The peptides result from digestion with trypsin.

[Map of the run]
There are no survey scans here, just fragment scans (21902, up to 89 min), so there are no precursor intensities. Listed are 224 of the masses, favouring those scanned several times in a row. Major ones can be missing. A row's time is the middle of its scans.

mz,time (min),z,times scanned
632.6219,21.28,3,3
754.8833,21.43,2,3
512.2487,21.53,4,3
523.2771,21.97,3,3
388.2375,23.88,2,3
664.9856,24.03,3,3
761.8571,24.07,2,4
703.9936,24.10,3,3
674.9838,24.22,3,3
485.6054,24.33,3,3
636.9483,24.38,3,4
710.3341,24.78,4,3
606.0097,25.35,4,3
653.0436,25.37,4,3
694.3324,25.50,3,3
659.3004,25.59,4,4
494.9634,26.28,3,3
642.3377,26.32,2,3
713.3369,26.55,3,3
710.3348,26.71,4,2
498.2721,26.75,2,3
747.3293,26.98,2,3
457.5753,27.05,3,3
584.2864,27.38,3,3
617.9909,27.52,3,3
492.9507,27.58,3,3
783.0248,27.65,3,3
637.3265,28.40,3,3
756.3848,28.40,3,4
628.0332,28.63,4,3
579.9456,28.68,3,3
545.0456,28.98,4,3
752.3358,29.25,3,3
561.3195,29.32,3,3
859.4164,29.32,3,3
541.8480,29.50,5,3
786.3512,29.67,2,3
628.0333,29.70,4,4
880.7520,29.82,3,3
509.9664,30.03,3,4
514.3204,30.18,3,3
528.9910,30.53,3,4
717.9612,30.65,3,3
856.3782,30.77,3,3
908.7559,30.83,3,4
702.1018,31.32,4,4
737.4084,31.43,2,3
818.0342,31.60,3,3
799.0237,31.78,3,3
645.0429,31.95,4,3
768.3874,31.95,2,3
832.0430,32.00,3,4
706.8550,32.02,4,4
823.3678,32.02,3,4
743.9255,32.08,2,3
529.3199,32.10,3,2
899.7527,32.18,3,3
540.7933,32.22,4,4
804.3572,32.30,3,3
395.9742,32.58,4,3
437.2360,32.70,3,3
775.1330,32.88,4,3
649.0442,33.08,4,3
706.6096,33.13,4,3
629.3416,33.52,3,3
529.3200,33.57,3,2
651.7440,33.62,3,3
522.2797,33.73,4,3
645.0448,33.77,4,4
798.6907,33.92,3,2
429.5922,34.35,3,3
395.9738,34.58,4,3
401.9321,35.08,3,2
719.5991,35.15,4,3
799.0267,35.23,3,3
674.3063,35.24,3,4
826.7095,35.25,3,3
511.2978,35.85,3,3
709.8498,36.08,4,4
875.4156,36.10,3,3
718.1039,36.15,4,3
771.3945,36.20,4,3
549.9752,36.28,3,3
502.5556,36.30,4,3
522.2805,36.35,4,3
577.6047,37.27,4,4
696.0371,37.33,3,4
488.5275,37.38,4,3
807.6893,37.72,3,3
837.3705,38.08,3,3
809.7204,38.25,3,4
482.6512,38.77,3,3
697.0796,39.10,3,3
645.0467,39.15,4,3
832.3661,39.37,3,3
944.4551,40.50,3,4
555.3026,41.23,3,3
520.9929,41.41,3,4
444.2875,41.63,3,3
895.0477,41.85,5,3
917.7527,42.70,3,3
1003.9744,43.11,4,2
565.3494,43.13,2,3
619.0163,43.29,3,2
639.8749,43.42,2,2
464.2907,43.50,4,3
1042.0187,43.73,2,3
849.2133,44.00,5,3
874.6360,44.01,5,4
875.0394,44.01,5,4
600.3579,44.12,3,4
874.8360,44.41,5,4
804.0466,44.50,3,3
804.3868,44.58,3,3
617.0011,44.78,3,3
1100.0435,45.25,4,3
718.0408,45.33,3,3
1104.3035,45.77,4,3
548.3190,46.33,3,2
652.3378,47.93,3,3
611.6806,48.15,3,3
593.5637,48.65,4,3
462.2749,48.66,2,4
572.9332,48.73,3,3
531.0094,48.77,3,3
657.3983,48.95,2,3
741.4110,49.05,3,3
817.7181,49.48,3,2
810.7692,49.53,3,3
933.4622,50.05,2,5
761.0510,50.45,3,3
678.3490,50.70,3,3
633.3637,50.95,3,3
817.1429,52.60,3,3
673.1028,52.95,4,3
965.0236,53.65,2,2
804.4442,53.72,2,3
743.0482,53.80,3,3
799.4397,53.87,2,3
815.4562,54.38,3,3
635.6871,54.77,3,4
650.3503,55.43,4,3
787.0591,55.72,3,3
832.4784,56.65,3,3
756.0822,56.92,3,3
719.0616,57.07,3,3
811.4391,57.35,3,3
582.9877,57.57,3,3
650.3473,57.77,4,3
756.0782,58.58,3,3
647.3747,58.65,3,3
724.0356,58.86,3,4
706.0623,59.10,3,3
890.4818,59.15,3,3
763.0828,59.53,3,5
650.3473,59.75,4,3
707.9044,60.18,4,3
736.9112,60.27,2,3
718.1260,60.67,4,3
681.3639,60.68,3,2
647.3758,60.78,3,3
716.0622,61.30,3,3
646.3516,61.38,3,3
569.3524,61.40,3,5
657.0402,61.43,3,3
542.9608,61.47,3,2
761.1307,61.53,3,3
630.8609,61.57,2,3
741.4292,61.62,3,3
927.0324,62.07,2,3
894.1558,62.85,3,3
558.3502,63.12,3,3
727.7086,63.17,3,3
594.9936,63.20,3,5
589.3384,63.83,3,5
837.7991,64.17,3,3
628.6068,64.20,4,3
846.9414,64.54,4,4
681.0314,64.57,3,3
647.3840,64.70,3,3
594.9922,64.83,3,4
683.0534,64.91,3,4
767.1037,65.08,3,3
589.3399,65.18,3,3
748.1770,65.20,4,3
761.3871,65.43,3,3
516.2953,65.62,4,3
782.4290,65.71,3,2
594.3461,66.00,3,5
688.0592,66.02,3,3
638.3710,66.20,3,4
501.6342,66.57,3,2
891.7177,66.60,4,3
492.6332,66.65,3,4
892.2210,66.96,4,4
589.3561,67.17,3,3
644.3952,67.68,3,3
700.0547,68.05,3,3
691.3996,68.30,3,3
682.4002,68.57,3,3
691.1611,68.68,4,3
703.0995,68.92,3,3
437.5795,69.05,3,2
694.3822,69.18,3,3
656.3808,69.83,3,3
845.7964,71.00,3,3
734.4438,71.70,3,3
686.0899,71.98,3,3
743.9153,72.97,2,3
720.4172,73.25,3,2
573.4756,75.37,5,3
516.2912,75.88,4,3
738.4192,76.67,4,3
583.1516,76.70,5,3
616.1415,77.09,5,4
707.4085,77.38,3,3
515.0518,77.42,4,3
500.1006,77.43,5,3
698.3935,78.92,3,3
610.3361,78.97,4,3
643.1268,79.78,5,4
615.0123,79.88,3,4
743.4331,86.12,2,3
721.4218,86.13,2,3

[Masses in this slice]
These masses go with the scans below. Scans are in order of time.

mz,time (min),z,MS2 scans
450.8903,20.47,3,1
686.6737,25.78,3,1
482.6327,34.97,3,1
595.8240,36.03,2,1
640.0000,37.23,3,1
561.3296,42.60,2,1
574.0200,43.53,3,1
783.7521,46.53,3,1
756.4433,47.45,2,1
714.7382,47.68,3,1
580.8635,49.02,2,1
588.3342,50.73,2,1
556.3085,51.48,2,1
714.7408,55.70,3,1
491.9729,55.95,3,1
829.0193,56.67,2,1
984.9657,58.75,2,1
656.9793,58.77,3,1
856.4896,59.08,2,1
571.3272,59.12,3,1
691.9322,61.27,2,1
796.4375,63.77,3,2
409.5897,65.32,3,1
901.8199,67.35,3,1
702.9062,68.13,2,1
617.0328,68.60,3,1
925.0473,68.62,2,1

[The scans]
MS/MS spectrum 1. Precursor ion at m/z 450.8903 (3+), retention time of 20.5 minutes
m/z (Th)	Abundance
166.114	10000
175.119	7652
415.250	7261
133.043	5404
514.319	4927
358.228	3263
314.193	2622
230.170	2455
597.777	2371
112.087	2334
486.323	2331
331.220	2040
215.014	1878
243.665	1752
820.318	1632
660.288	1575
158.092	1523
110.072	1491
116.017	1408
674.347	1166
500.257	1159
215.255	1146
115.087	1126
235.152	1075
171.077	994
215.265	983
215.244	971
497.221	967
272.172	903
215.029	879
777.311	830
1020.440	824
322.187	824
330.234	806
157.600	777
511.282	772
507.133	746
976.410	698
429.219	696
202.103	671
Sequence: [TMT6plex]-QGVC[Carbamidomethyl]C[Carbamidomethyl]ADRR (0.99)
Annotated peaks: 175.119 y1, 331.220 y2, 166.114 y2++, 497.221 y8++, 358.228 b1, 415.250 b2, 514.319 b3, 674.347 b4, 1020.440 b7, 158.092 y1-NH3, 314.193 y2-NH3, 157.600 y2-NH3++, 429.219 y3-NH3, 500.257 y4-NH3, 660.288 y5-NH3, 820.318 y6-NH3, 976.410 y8-NH3, 330.234 a1, 486.323 a3, 507.133 int C[Carbamidomethyl]C[Carbamidomethyl]AD, 112.087 imm. R-NH3, 133.043 imm. C(cam), 230.170 whole tag

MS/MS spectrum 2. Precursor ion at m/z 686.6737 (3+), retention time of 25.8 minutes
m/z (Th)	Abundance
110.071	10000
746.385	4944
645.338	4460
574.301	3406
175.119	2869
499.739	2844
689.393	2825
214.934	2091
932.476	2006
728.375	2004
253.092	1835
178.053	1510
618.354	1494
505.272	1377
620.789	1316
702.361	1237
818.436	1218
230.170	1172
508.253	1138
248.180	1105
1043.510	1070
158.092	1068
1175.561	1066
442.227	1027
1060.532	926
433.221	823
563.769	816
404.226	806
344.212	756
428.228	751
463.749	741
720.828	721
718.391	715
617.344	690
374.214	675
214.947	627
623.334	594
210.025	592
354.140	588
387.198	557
Sequence: [TMT6plex]-NTEATHDQNEALTTGAR (0.99)
Annotated peaks: 175.119 y1, 404.226 y4, 505.272 y5, 618.354 y6, 689.393 y7, 818.436 y8, 932.476 y9, 1060.532 y10, 1175.561 y11, 344.212 b1, 574.301 b3, 645.338 b4, 746.385 b5, 442.227 b6++, 499.739 b7++, 563.769 b8++, 620.789 b9++, 720.828 b11++, 158.092 y1-NH3, 387.198 y4-NH3, 1043.510 y10-NH3, 428.228 b2-NH3, 728.375 b5-H2O, 433.221 b6-H2O++, 617.344 a4, 718.391 a5, 253.092 int HD, 354.140 int THD, 110.071 imm. H, 230.170 whole tag

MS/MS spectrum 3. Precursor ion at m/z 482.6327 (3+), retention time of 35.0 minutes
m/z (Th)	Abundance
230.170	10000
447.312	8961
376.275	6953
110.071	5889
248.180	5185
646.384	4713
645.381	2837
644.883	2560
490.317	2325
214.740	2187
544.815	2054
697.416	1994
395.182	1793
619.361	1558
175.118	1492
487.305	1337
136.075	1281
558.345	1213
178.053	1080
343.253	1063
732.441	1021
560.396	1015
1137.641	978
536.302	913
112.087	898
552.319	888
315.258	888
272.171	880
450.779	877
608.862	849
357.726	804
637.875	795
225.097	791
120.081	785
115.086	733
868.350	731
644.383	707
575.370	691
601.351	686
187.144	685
Sequence: [TMT6plex]-ISGARLENK[TMT6plex] (0.99)
Annotated peaks: 376.275 y1, 490.317 y2, 619.361 y3, 732.441 y4, 552.319 y8++, 343.253 b1, 487.305 b3, 558.345 b4, 357.726 b5++, 601.351 y3-H2O, 697.416 b5-NH3, 315.258 a1, 112.087 imm. R-NH3, 230.170 whole tag

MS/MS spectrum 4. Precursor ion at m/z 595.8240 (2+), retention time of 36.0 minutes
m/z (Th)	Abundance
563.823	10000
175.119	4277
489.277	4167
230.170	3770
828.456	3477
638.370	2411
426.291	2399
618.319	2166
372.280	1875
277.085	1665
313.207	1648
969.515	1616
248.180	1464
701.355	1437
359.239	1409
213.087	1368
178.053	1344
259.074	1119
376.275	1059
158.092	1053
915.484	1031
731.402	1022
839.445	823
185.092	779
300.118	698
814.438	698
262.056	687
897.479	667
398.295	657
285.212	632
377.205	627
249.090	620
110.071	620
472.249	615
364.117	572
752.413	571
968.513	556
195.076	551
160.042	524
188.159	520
Sequence: [TMT6plex]-M[Oxidation]IPDNSLR (0.99)
Annotated peaks: 175.119 y1, 489.277 y4, 701.355 y6, 814.438 y7, 377.205 b1, 158.092 y1-NH3, 472.249 y4-NH3, 426.291 b2-CH4SO, 638.370 b4-CH4SO, 752.413 b5-CH4SO, 839.445 b6-CH4SO, 563.823 p-CH4SO++, 230.170 whole tag

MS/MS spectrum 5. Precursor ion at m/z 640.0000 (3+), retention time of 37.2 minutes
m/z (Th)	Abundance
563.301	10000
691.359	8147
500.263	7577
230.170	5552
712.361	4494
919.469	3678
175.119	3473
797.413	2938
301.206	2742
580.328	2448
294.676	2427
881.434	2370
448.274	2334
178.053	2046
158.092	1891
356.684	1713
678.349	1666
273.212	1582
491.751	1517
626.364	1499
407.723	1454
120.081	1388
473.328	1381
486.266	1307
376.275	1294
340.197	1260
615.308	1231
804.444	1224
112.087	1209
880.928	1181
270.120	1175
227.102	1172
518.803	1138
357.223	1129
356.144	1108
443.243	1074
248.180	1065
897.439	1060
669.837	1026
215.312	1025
Sequence: LSRGLSEAAGQTAQMLER (0.60) / something else (0.40)
Annotated peaks: 175.119 y1, 357.223 b3, 407.723 b8++, 443.243 b9++, 158.092 y1-NH3, 340.197 b3-NH3, 797.413 b8-NH3, 112.087 imm. R-NH3

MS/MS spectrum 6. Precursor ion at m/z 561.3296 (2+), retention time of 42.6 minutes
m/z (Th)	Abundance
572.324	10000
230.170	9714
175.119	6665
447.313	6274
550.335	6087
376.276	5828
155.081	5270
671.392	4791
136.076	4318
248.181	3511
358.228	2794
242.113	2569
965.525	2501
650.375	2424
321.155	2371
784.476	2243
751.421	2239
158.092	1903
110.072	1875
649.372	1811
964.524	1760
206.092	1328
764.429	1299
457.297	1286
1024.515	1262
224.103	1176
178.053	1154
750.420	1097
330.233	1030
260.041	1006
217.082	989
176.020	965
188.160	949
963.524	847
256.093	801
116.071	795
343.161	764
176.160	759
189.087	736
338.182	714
Sequence: [TMT6plex]-QVDVLYR (0.99)
Annotated peaks: 175.119 y1, 338.182 y2, 550.335 y4, 764.429 y6, 358.228 b1, 457.297 b2, 572.324 b3, 671.392 b4, 784.476 b5, 158.092 y1-NH3, 321.155 y2-NH3, 330.233 a1, 136.076 imm. Y, 230.170 whole tag

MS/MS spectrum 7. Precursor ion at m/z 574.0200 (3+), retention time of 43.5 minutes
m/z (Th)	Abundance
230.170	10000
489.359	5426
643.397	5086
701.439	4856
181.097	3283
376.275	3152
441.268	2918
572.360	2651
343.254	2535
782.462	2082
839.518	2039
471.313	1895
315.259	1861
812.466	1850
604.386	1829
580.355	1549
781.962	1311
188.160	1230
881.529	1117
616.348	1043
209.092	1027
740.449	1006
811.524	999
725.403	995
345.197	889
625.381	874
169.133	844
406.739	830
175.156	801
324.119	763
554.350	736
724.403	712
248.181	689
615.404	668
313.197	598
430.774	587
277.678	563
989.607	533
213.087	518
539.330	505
Sequence: [TMT6plex]-AGAPLEIPVARLGAR (0.50) / something else (0.50)
Annotated peaks: 572.360 y5, 643.397 y6, 839.518 y8, 881.529 b7, 230.170 whole tag

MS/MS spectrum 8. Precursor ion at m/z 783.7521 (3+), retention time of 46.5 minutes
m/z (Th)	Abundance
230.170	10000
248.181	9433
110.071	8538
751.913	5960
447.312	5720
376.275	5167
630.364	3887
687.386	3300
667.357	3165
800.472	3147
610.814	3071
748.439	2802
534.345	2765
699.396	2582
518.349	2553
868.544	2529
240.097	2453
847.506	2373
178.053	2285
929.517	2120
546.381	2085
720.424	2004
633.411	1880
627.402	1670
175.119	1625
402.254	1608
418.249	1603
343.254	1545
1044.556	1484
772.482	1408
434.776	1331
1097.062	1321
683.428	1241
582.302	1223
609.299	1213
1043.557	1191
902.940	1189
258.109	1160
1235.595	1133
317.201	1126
Sequence: [TMT6plex]-ATIDGLENMNSPEMVAAK[TMT6plex] (0.90)
Annotated peaks: 376.275 y1, 447.312 y2, 518.349 y3, 402.254 b2, 630.364 b4, 687.386 b5, 800.472 b6, 929.517 b7, 1043.557 b8, 1044.556 y8-NH3, 230.170 whole tag

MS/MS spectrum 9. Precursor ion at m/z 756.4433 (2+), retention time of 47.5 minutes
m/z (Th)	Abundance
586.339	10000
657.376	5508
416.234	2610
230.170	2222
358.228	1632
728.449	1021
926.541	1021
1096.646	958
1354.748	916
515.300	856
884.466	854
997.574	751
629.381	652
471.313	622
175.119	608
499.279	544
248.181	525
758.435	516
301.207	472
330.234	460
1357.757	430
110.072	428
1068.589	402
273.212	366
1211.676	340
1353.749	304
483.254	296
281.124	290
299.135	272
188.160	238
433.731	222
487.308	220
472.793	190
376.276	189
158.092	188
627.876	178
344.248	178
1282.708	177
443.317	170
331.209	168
Sequence: [TMT6plex]-ADVAPSNLAIVGR (0.99)
Annotated peaks: 175.119 y1, 331.209 y3, 926.541 y9, 997.574 y10, 1096.646 y11, 1211.676 y12, 301.207 b1, 416.234 b2, 515.300 b3, 586.339 b4, 884.466 b7, 1068.589 b9, 158.092 y1-NH3, 273.212 a1, 487.308 a3, 281.124 int PSN-H2O, 299.135 int PSN, 483.254 int PSNLA, 230.170 whole tag

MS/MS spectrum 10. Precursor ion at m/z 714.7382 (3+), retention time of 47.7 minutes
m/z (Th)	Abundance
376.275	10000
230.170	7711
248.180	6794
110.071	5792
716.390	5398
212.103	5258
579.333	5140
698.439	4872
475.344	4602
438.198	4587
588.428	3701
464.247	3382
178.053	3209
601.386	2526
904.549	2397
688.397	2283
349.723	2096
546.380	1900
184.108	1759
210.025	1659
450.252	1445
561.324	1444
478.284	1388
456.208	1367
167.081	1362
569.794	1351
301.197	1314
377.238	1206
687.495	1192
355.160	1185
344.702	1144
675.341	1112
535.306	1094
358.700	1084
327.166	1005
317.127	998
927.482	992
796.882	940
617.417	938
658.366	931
Sequence: [TMT6plex]-FTTHPNPNVGC[Carbamidomethyl]VIVK[TMT6plex] as its M+1 isotope (0.99)
Annotated peaks: 376.275 y1, 475.344 y2, 588.428 y3, 687.495 y4, 904.549 y6, 377.238 b1, 478.284 b2, 579.333 b3, 716.390 b4, 358.700 b4++, 927.482 b6, 464.247 b6++, 569.794 b8++, 561.324 b3-H2O, 688.397 a4, 184.108 int PN-CO, 212.103 int PN, 317.127 int VGC[Carbamidomethyl], 110.071 imm. H, 230.170 whole tag

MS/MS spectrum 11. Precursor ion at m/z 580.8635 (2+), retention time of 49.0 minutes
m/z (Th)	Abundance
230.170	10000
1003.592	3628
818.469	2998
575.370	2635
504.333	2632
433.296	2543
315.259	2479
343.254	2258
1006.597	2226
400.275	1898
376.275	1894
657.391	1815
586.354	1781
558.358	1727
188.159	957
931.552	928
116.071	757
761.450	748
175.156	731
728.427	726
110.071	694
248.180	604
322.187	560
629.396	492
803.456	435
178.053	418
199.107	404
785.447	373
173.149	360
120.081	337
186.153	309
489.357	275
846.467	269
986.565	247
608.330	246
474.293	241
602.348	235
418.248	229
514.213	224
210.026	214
Sequence: [TMT6plex]-LGWAAGK[TMT6plex] (0.99)
Annotated peaks: 376.275 y1, 433.296 y2, 504.333 y3, 575.370 y4, 761.450 y5, 818.469 y6, 343.254 b1, 400.275 b2, 586.354 b3, 657.391 b4, 728.427 b5, 785.447 b6, 315.259 a1, 558.358 a3, 629.396 a4, 230.170 whole tag

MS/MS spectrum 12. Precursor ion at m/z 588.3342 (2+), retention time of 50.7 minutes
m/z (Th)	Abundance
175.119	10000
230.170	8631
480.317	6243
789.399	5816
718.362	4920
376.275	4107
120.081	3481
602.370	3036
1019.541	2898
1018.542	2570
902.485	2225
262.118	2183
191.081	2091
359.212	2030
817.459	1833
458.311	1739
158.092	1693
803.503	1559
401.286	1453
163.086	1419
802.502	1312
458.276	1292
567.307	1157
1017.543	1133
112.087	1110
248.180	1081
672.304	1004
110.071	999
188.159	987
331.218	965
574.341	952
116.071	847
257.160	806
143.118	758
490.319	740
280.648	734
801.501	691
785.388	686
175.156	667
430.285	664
Sequence: [TMT6plex]-EVMEALVR (0.99)
Annotated peaks: 175.119 y1, 458.311 y4, 817.459 y7, 359.212 b1, 458.276 b2, 718.362 b4, 789.399 b5, 902.485 b6, 158.092 y1-NH3, 257.160 y2-NH3, 331.218 a1, 430.285 a2, 112.087 imm. R-NH3, 230.170 whole tag

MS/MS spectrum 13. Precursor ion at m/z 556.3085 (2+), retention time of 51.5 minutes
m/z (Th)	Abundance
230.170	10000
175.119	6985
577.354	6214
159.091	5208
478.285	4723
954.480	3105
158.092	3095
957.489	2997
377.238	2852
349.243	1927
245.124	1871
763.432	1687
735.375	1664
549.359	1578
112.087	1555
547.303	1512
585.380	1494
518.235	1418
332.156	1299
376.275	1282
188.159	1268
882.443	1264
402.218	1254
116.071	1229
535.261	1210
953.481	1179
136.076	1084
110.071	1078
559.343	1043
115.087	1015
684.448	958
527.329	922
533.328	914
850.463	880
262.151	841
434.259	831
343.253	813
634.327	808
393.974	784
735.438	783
Sequence: [TMT6plex]-FTVWSSR (0.99)
Annotated peaks: 175.119 y1, 262.151 y2, 535.261 y4, 634.327 y5, 735.375 y6, 377.238 b1, 478.285 b2, 577.354 b3, 763.432 b4, 850.463 b5, 158.092 y1-NH3, 245.124 y2-NH3, 332.156 y3-NH3, 518.235 y4-NH3, 559.343 b3-H2O, 349.243 a1, 549.359 a3, 735.438 a4, 547.303 p-H2O++, 112.087 imm. R-NH3, 159.091 imm. W, 230.170 whole tag

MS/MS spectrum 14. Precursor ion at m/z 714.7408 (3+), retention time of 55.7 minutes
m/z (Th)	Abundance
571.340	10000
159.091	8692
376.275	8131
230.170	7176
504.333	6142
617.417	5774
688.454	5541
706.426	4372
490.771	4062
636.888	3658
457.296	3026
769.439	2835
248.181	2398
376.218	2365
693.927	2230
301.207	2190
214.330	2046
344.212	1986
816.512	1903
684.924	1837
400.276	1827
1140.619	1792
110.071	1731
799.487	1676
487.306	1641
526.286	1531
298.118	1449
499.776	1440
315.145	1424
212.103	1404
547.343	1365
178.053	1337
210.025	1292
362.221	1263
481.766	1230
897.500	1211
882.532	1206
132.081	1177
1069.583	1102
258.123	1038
Sequence: [TMT6plex]-NINPTQTAAWQALQK[TMT6plex] (0.99)
Annotated peaks: 376.275 y1, 504.333 y2, 617.417 y3, 688.454 y4, 816.512 y5, 344.212 b1, 457.296 b2, 571.340 b3, 769.439 b5, 897.500 b6, 1069.583 b8, 1140.619 b9, 487.306 y2-NH3, 799.487 y5-NH3, 212.103 int NP, 258.123 int AW, 315.145 int WQ, 159.091 imm. W, 230.170 whole tag

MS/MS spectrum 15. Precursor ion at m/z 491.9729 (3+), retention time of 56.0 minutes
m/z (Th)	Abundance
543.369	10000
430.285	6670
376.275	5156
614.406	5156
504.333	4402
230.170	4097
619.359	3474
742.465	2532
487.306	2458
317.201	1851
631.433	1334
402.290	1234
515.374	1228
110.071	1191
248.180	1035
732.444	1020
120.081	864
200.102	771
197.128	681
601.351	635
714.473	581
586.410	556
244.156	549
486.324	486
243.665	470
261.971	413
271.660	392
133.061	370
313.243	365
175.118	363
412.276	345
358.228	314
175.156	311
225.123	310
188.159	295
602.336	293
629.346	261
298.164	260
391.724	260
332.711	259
Sequence: [TMT6plex]-SLLAQLDQK[TMT6plex] (0.99)
Annotated peaks: 376.275 y1, 504.333 y2, 619.359 y3, 732.444 y4, 317.201 b1, 430.285 b2, 543.369 b3, 614.406 b4, 742.465 b5, 486.324 y2-H2O, 487.306 y2-NH3, 244.156 y2-NH3++, 601.351 y3-H2O, 602.336 y3-NH3, 412.276 b2-H2O, 402.290 a2, 515.374 a3, 586.410 a4, 714.473 a5, 200.102 int AQ, 230.170 whole tag

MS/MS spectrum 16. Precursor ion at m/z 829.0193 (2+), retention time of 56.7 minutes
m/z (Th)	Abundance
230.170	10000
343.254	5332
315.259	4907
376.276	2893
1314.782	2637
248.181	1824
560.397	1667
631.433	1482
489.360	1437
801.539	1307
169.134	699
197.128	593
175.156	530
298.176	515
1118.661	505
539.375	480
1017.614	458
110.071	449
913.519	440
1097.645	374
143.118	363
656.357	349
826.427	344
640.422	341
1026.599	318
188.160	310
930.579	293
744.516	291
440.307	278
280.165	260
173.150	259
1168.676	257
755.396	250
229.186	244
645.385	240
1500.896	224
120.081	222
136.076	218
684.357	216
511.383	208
Sequence: [TMT6plex]-IPVTSEGLAAIK[TMT6plex] (0.99)
Annotated peaks: 376.276 y1, 489.360 y2, 560.397 y3, 631.433 y4, 744.516 y5, 801.539 y6, 930.579 y7, 1017.614 y8, 1118.661 y9, 1314.782 y11, 343.254 b1, 440.307 b2, 539.375 b3, 640.422 b4, 913.519 b7, 1026.599 b8, 1097.645 b9, 1168.676 b10, 315.259 a1, 511.383 a3, 169.134 int PV-CO, 197.128 int PV, 280.165 int PVT-H2O, 298.176 int PVT, 230.170 whole tag

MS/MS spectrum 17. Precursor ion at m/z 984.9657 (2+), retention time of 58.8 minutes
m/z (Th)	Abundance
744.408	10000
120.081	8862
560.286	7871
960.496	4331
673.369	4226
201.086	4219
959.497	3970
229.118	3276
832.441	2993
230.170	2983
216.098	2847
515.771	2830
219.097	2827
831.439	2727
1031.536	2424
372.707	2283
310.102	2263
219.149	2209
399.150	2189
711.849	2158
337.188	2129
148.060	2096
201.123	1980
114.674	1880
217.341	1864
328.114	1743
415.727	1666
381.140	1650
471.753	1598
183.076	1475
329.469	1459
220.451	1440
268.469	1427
Sequence: [TMT6plex]-SQDLASQAEESFVEAE (0.90)
Annotated peaks: 148.060 y1, 219.097 y2, 560.286 b3, 673.369 b4, 744.408 b5, 831.439 b6, 959.497 b7, 201.086 y2-H2O, 201.123 int DL-CO, 216.098 int SQ, 229.118 int DL, 120.081 imm. F, 230.170 whole tag, 960.496 b7 M+1

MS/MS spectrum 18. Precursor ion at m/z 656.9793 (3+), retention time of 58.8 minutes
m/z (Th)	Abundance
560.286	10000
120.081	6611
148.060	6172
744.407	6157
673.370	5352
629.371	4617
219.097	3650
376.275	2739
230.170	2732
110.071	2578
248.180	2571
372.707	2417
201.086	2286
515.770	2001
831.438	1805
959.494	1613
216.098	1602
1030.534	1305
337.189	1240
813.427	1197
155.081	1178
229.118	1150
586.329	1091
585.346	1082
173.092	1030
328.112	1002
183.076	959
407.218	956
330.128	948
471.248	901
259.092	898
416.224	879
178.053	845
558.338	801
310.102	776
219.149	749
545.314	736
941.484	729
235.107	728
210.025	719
The same neutral mass as scan 17, in a different charge state and at about the same time. The peaks in common include that scan's b3, b4, b5, b6, b7, y1 and y2.
Sequence: [TMT6plex]-SQDLASQAEESFVEAE (0.99)
Annotated peaks: 148.060 y1, 219.097 y2, 560.286 b3, 673.370 b4, 744.407 b5, 831.438 b6, 959.494 b7, 1030.534 b8, 201.086 y2-H2O, 330.128 y3-H2O, 813.427 b6-H2O, 941.484 b7-H2O, 216.098 int SQ, 229.118 int DL, 235.107 int SF, 259.092 int EE, 120.081 imm. F, 230.170 whole tag

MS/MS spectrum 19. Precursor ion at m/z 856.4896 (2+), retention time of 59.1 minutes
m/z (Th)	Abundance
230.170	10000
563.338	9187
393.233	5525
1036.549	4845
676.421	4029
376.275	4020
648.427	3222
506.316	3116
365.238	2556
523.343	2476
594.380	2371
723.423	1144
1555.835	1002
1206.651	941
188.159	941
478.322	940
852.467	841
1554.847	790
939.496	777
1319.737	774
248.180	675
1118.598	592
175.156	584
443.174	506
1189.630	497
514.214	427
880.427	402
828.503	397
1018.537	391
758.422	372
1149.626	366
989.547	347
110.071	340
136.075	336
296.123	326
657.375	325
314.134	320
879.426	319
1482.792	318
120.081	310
Sequence: [TMT6plex]-YLGLPSEEAFK[TMT6plex] (0.99)
Annotated peaks: 376.275 y1, 523.343 y2, 594.380 y3, 723.423 y4, 852.467 y5, 939.496 y6, 1036.549 y7, 1149.626 y8, 1206.651 y9, 1319.737 y10, 393.233 b1, 506.316 b2, 563.338 b3, 676.421 b4, 989.547 b7, 1118.598 b8, 1189.630 b9, 1018.537 y7-H2O, 365.238 a1, 478.322 a2, 648.427 a4, 296.123 int PSE-H2O, 314.134 int PSE, 443.174 int PSEE, 514.214 int PSEEA, 120.081 imm. F, 136.075 imm. Y, 230.170 whole tag

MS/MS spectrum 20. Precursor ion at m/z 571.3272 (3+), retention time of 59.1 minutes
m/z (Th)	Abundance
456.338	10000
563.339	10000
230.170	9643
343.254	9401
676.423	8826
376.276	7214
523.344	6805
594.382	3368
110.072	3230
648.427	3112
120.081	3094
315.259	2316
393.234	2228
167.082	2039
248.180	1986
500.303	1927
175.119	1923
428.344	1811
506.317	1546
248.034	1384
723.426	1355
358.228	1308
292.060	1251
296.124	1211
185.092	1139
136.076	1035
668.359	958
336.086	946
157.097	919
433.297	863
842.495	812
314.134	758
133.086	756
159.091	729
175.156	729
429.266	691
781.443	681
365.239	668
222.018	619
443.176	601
The same neutral mass as scan 19, at another charge and at about the same time. The peaks in common include that scan's b1, b2, b3, b4, y1, y2, y3 and y4.
Sequence: [TMT6plex]-YLGLPSEEAFK[TMT6plex] (0.99)
Annotated peaks: 376.276 y1, 523.344 y2, 594.382 y3, 723.426 y4, 393.234 b1, 506.317 b2, 563.339 b3, 676.423 b4, 842.495 b6-H2O, 365.239 a1, 648.427 a4, 157.097 int PS-CO, 167.082 int PS-H2O, 185.092 int PS, 296.124 int PSE-H2O, 314.134 int PSE, 443.176 int PSEE, 120.081 imm. F, 136.076 imm. Y, 230.170 whole tag

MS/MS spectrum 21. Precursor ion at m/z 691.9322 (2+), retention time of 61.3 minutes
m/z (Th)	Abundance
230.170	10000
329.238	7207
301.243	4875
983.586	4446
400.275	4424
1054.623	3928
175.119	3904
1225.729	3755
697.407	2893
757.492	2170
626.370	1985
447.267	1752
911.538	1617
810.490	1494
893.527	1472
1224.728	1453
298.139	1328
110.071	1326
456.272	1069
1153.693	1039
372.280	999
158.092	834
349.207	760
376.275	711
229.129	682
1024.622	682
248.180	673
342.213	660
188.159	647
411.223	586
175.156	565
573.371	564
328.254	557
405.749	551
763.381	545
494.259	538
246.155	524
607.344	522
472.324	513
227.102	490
Sequence: [TMT6plex]-VAPEALTLLAR (0.99)
Annotated peaks: 175.119 y1, 246.155 y2, 472.324 y4, 573.371 y5, 757.492 y7, 983.586 y9, 1054.623 y10, 329.238 b1, 400.275 b2, 626.370 b4, 697.407 b5, 810.490 b6, 911.538 b7, 1024.622 b8, 158.092 y1-NH3, 229.129 y2-NH3, 342.213 y3-NH3, 893.527 b7-H2O, 301.243 a1, 372.280 a2, 227.102 int PE, 298.139 int APE, 411.223 int PEAL, 230.170 whole tag

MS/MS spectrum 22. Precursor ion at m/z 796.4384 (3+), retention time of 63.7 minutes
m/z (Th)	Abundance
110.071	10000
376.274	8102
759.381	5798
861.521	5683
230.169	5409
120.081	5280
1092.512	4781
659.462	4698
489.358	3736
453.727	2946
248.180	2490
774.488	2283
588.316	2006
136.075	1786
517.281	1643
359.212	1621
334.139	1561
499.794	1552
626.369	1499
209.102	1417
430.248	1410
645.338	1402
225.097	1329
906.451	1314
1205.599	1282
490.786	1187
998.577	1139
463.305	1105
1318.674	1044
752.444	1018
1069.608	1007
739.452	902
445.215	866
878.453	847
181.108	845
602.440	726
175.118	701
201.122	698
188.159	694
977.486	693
Sequence: [TMT6plex]-EASAGNFADLLAHSDGLIK[TMT6plex] (0.99)
Annotated peaks: 376.274 y1, 489.358 y2, 602.440 y3, 659.462 y4, 774.488 y5, 861.521 y6, 998.577 y7, 499.794 y7++, 1069.608 y8, 359.212 b1, 430.248 b2, 517.281 b3, 588.316 b4, 645.338 b5, 759.381 b6, 906.451 b7, 977.486 b8, 1092.512 b9, 1205.599 b10, 1318.674 b11, 490.786 y7-H2O++, 878.453 a7, 181.108 int AH-CO, 209.102 int AH, 225.097 int HS, 334.139 int FAD, 110.071 imm. H, 120.081 imm. F, 230.169 whole tag

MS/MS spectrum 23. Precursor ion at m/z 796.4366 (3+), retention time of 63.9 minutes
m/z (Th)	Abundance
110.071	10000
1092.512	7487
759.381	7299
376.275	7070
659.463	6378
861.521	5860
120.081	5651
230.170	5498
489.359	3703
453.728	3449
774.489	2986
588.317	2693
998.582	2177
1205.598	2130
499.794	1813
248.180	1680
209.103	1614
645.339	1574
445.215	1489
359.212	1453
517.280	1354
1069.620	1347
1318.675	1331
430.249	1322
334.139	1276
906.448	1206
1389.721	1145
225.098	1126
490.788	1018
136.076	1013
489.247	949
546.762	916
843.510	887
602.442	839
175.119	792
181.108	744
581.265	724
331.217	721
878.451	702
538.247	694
Same precursor as scan 22 and at about the same time. The peaks in common include that scan's y2, y3, y4, y5, y6, y7, y7++ and y8.
Sequence: [TMT6plex]-EASAGNFADLLAHSDGLIK[TMT6plex] (0.99)
Annotated peaks: 376.275 y1, 489.359 y2, 602.442 y3, 659.463 y4, 774.489 y5, 861.521 y6, 998.582 y7, 499.794 y7++, 1069.620 y8, 359.212 b1, 430.249 b2, 517.280 b3, 588.317 b4, 645.339 b5, 759.381 b6, 906.448 b7, 1092.512 b9, 1205.598 b10, 1318.675 b11, 1389.721 b12, 843.510 y6-H2O, 490.788 y7-H2O++, 331.217 a1, 878.451 a7, 181.108 int AH-CO, 209.103 int AH, 225.098 int HS, 334.139 int FAD, 110.071 imm. H, 120.081 imm. F, 230.170 whole tag

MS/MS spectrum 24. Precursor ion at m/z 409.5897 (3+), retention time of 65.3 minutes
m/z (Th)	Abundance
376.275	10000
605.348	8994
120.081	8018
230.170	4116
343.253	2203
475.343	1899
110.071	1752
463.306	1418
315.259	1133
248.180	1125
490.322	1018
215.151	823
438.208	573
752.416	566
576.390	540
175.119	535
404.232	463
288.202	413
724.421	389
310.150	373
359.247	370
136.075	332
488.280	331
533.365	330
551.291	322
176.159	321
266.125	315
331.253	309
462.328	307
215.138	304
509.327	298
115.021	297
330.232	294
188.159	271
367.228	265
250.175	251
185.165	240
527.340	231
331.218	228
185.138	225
Sequence: not identified

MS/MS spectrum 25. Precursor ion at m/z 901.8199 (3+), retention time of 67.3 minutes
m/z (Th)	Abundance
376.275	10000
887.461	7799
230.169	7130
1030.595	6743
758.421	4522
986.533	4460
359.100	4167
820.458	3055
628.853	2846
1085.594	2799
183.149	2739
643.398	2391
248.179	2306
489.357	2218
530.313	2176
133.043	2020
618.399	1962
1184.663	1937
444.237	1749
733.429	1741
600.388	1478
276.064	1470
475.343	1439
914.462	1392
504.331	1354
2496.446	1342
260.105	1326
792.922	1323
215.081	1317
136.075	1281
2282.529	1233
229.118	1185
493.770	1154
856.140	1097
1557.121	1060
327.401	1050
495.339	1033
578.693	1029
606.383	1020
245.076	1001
Sequence: [TMT6plex]-NSVIDEVVVC[Carbamidomethyl]DTIPLSDEIK[TMT6plex] (0.99)
Annotated peaks: 376.275 y1, 489.357 y2, 618.399 y3, 733.429 y4, 820.458 y5, 1030.595 y7, 530.313 b3, 643.398 b4, 758.421 b5, 887.461 b6, 986.533 b7, 1085.594 b8, 1184.663 b9, 600.388 y3-H2O, 229.118 int ID, 245.076 int DE, 260.105 int VC[Carbamidomethyl], 276.064 int C[Carbamidomethyl]D, 133.043 imm. C(cam), 230.169 whole tag

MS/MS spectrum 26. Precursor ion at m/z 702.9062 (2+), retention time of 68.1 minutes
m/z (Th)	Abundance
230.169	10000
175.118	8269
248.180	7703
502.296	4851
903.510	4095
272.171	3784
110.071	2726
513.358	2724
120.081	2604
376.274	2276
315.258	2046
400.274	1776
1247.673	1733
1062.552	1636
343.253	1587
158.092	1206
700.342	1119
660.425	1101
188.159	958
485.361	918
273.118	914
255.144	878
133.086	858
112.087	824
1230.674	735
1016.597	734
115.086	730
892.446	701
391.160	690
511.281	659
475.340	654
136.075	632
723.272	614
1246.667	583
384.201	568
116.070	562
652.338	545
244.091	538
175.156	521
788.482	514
Sequence: [TMT6plex]-IGIFQDLVDR (0.99)
Annotated peaks: 175.118 y1, 502.296 y4, 892.446 y7, 1062.552 y9, 343.253 b1, 400.274 b2, 513.358 b3, 660.425 b4, 788.482 b5, 903.510 b6, 1016.597 b7, 158.092 y1-NH3, 273.118 y2-NH3, 315.258 a1, 485.361 a3, 244.091 int QD, 391.160 int FQD, 112.087 imm. R-NH3, 120.081 imm. F, 230.169 whole tag

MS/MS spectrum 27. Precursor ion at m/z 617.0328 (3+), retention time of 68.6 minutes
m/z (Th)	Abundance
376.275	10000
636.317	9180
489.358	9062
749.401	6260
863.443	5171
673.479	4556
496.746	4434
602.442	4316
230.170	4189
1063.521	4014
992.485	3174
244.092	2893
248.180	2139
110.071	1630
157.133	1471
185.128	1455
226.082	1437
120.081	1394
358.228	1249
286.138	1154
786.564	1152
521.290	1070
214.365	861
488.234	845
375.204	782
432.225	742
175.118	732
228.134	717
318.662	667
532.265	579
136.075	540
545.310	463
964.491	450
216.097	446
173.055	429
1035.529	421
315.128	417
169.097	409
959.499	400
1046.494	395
Sequence: [TMT6plex]-QYDINEAIALLK[TMT6plex] (0.99)
Annotated peaks: 376.275 y1, 489.358 y2, 602.442 y3, 673.479 y4, 786.564 y5, 358.228 b1, 521.290 b2, 636.317 b3, 749.401 b4, 863.443 b5, 992.485 b6, 1063.521 b7, 1046.494 b7-NH3, 964.491 a6, 1035.529 a7, 157.133 int AI-CO, 185.128 int AI, 216.097 int NE-CO, 226.082 int NE-H2O, 228.134 int IN, 244.092 int NE, 315.128 int NEA, 136.075 imm. Y, 230.170 whole tag

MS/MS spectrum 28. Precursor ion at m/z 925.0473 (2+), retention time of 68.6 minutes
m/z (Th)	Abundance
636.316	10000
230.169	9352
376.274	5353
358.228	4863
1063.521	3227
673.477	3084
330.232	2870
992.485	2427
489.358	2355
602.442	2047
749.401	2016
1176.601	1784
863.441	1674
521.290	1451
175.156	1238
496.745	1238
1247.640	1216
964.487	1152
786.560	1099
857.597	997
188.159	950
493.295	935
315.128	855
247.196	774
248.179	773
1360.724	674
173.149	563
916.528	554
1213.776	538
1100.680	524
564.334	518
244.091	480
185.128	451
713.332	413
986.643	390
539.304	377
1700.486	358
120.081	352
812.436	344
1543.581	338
The same neutral mass as scan 27, at another charge and at about the same time. The peaks in common include that scan's b5, b6, b7, y1, y2, y3, y4 and y5.
Sequence: [TMT6plex]-QYDINEAIALLK[TMT6plex] (0.99)
Annotated peaks: 376.274 y1, 489.358 y2, 602.442 y3, 673.477 y4, 786.560 y5, 857.597 y6, 986.643 y7, 1100.680 y8, 1213.776 y9, 358.228 b1, 521.290 b2, 636.316 b3, 749.401 b4, 863.441 b5, 992.485 b6, 1063.521 b7, 1176.601 b8, 1247.640 b9, 1360.724 b10, 330.232 a1, 493.295 a2, 964.487 a6, 916.528 p-NH3++, 185.128 int AI, 244.091 int NE, 315.128 int NEA, 230.169 whole tag

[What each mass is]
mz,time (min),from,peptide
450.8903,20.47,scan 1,[TMT6plex]-QGVC[Carbamidomethyl]C[Carbamidomethyl]ADRR
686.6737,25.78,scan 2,[TMT6plex]-NTEATHDQNEALTTGAR
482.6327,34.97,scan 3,[TMT6plex]-ISGARLENK[TMT6plex]
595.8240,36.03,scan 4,[TMT6plex]-M[Oxidation]IPDNSLR
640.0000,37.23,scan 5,LSRGLSEAAGQTAQMLER (uncertain)
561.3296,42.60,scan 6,[TMT6plex]-QVDVLYR
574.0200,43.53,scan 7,[TMT6plex]-AGAPLEIPVARLGAR (only a guess)
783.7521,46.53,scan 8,[TMT6plex]-ATIDGLENMNSPEMVAAK[TMT6plex]
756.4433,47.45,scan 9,[TMT6plex]-ADVAPSNLAIVGR
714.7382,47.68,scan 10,[TMT6plex]-FTTHPNPNVGC[Carbamidomethyl]VIVK[TMT6plex] as its M+1 isotope
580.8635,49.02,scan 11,[TMT6plex]-LGWAAGK[TMT6plex]
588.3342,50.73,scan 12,[TMT6plex]-EVMEALVR
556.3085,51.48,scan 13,[TMT6plex]-FTVWSSR
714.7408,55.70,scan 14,[TMT6plex]-NINPTQTAAWQALQK[TMT6plex]
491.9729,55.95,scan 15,[TMT6plex]-SLLAQLDQK[TMT6plex]
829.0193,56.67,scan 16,[TMT6plex]-IPVTSEGLAAIK[TMT6plex]
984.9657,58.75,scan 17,[TMT6plex]-SQDLASQAEESFVEAE
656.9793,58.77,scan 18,[TMT6plex]-SQDLASQAEESFVEAE
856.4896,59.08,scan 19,[TMT6plex]-YLGLPSEEAFK[TMT6plex]
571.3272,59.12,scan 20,[TMT6plex]-YLGLPSEEAFK[TMT6plex]
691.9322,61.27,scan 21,[TMT6plex]-VAPEALTLLAR
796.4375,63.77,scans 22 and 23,[TMT6plex]-EASAGNFADLLAHSDGLIK[TMT6plex]
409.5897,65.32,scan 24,not assigned
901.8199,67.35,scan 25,[TMT6plex]-NSVIDEVVVC[Carbamidomethyl]DTIPLSDEIK[TMT6plex]
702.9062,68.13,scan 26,[TMT6plex]-IGIFQDLVDR
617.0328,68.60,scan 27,[TMT6plex]-QYDINEAIALLK[TMT6plex]
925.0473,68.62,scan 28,[TMT6plex]-QYDINEAIALLK[TMT6plex]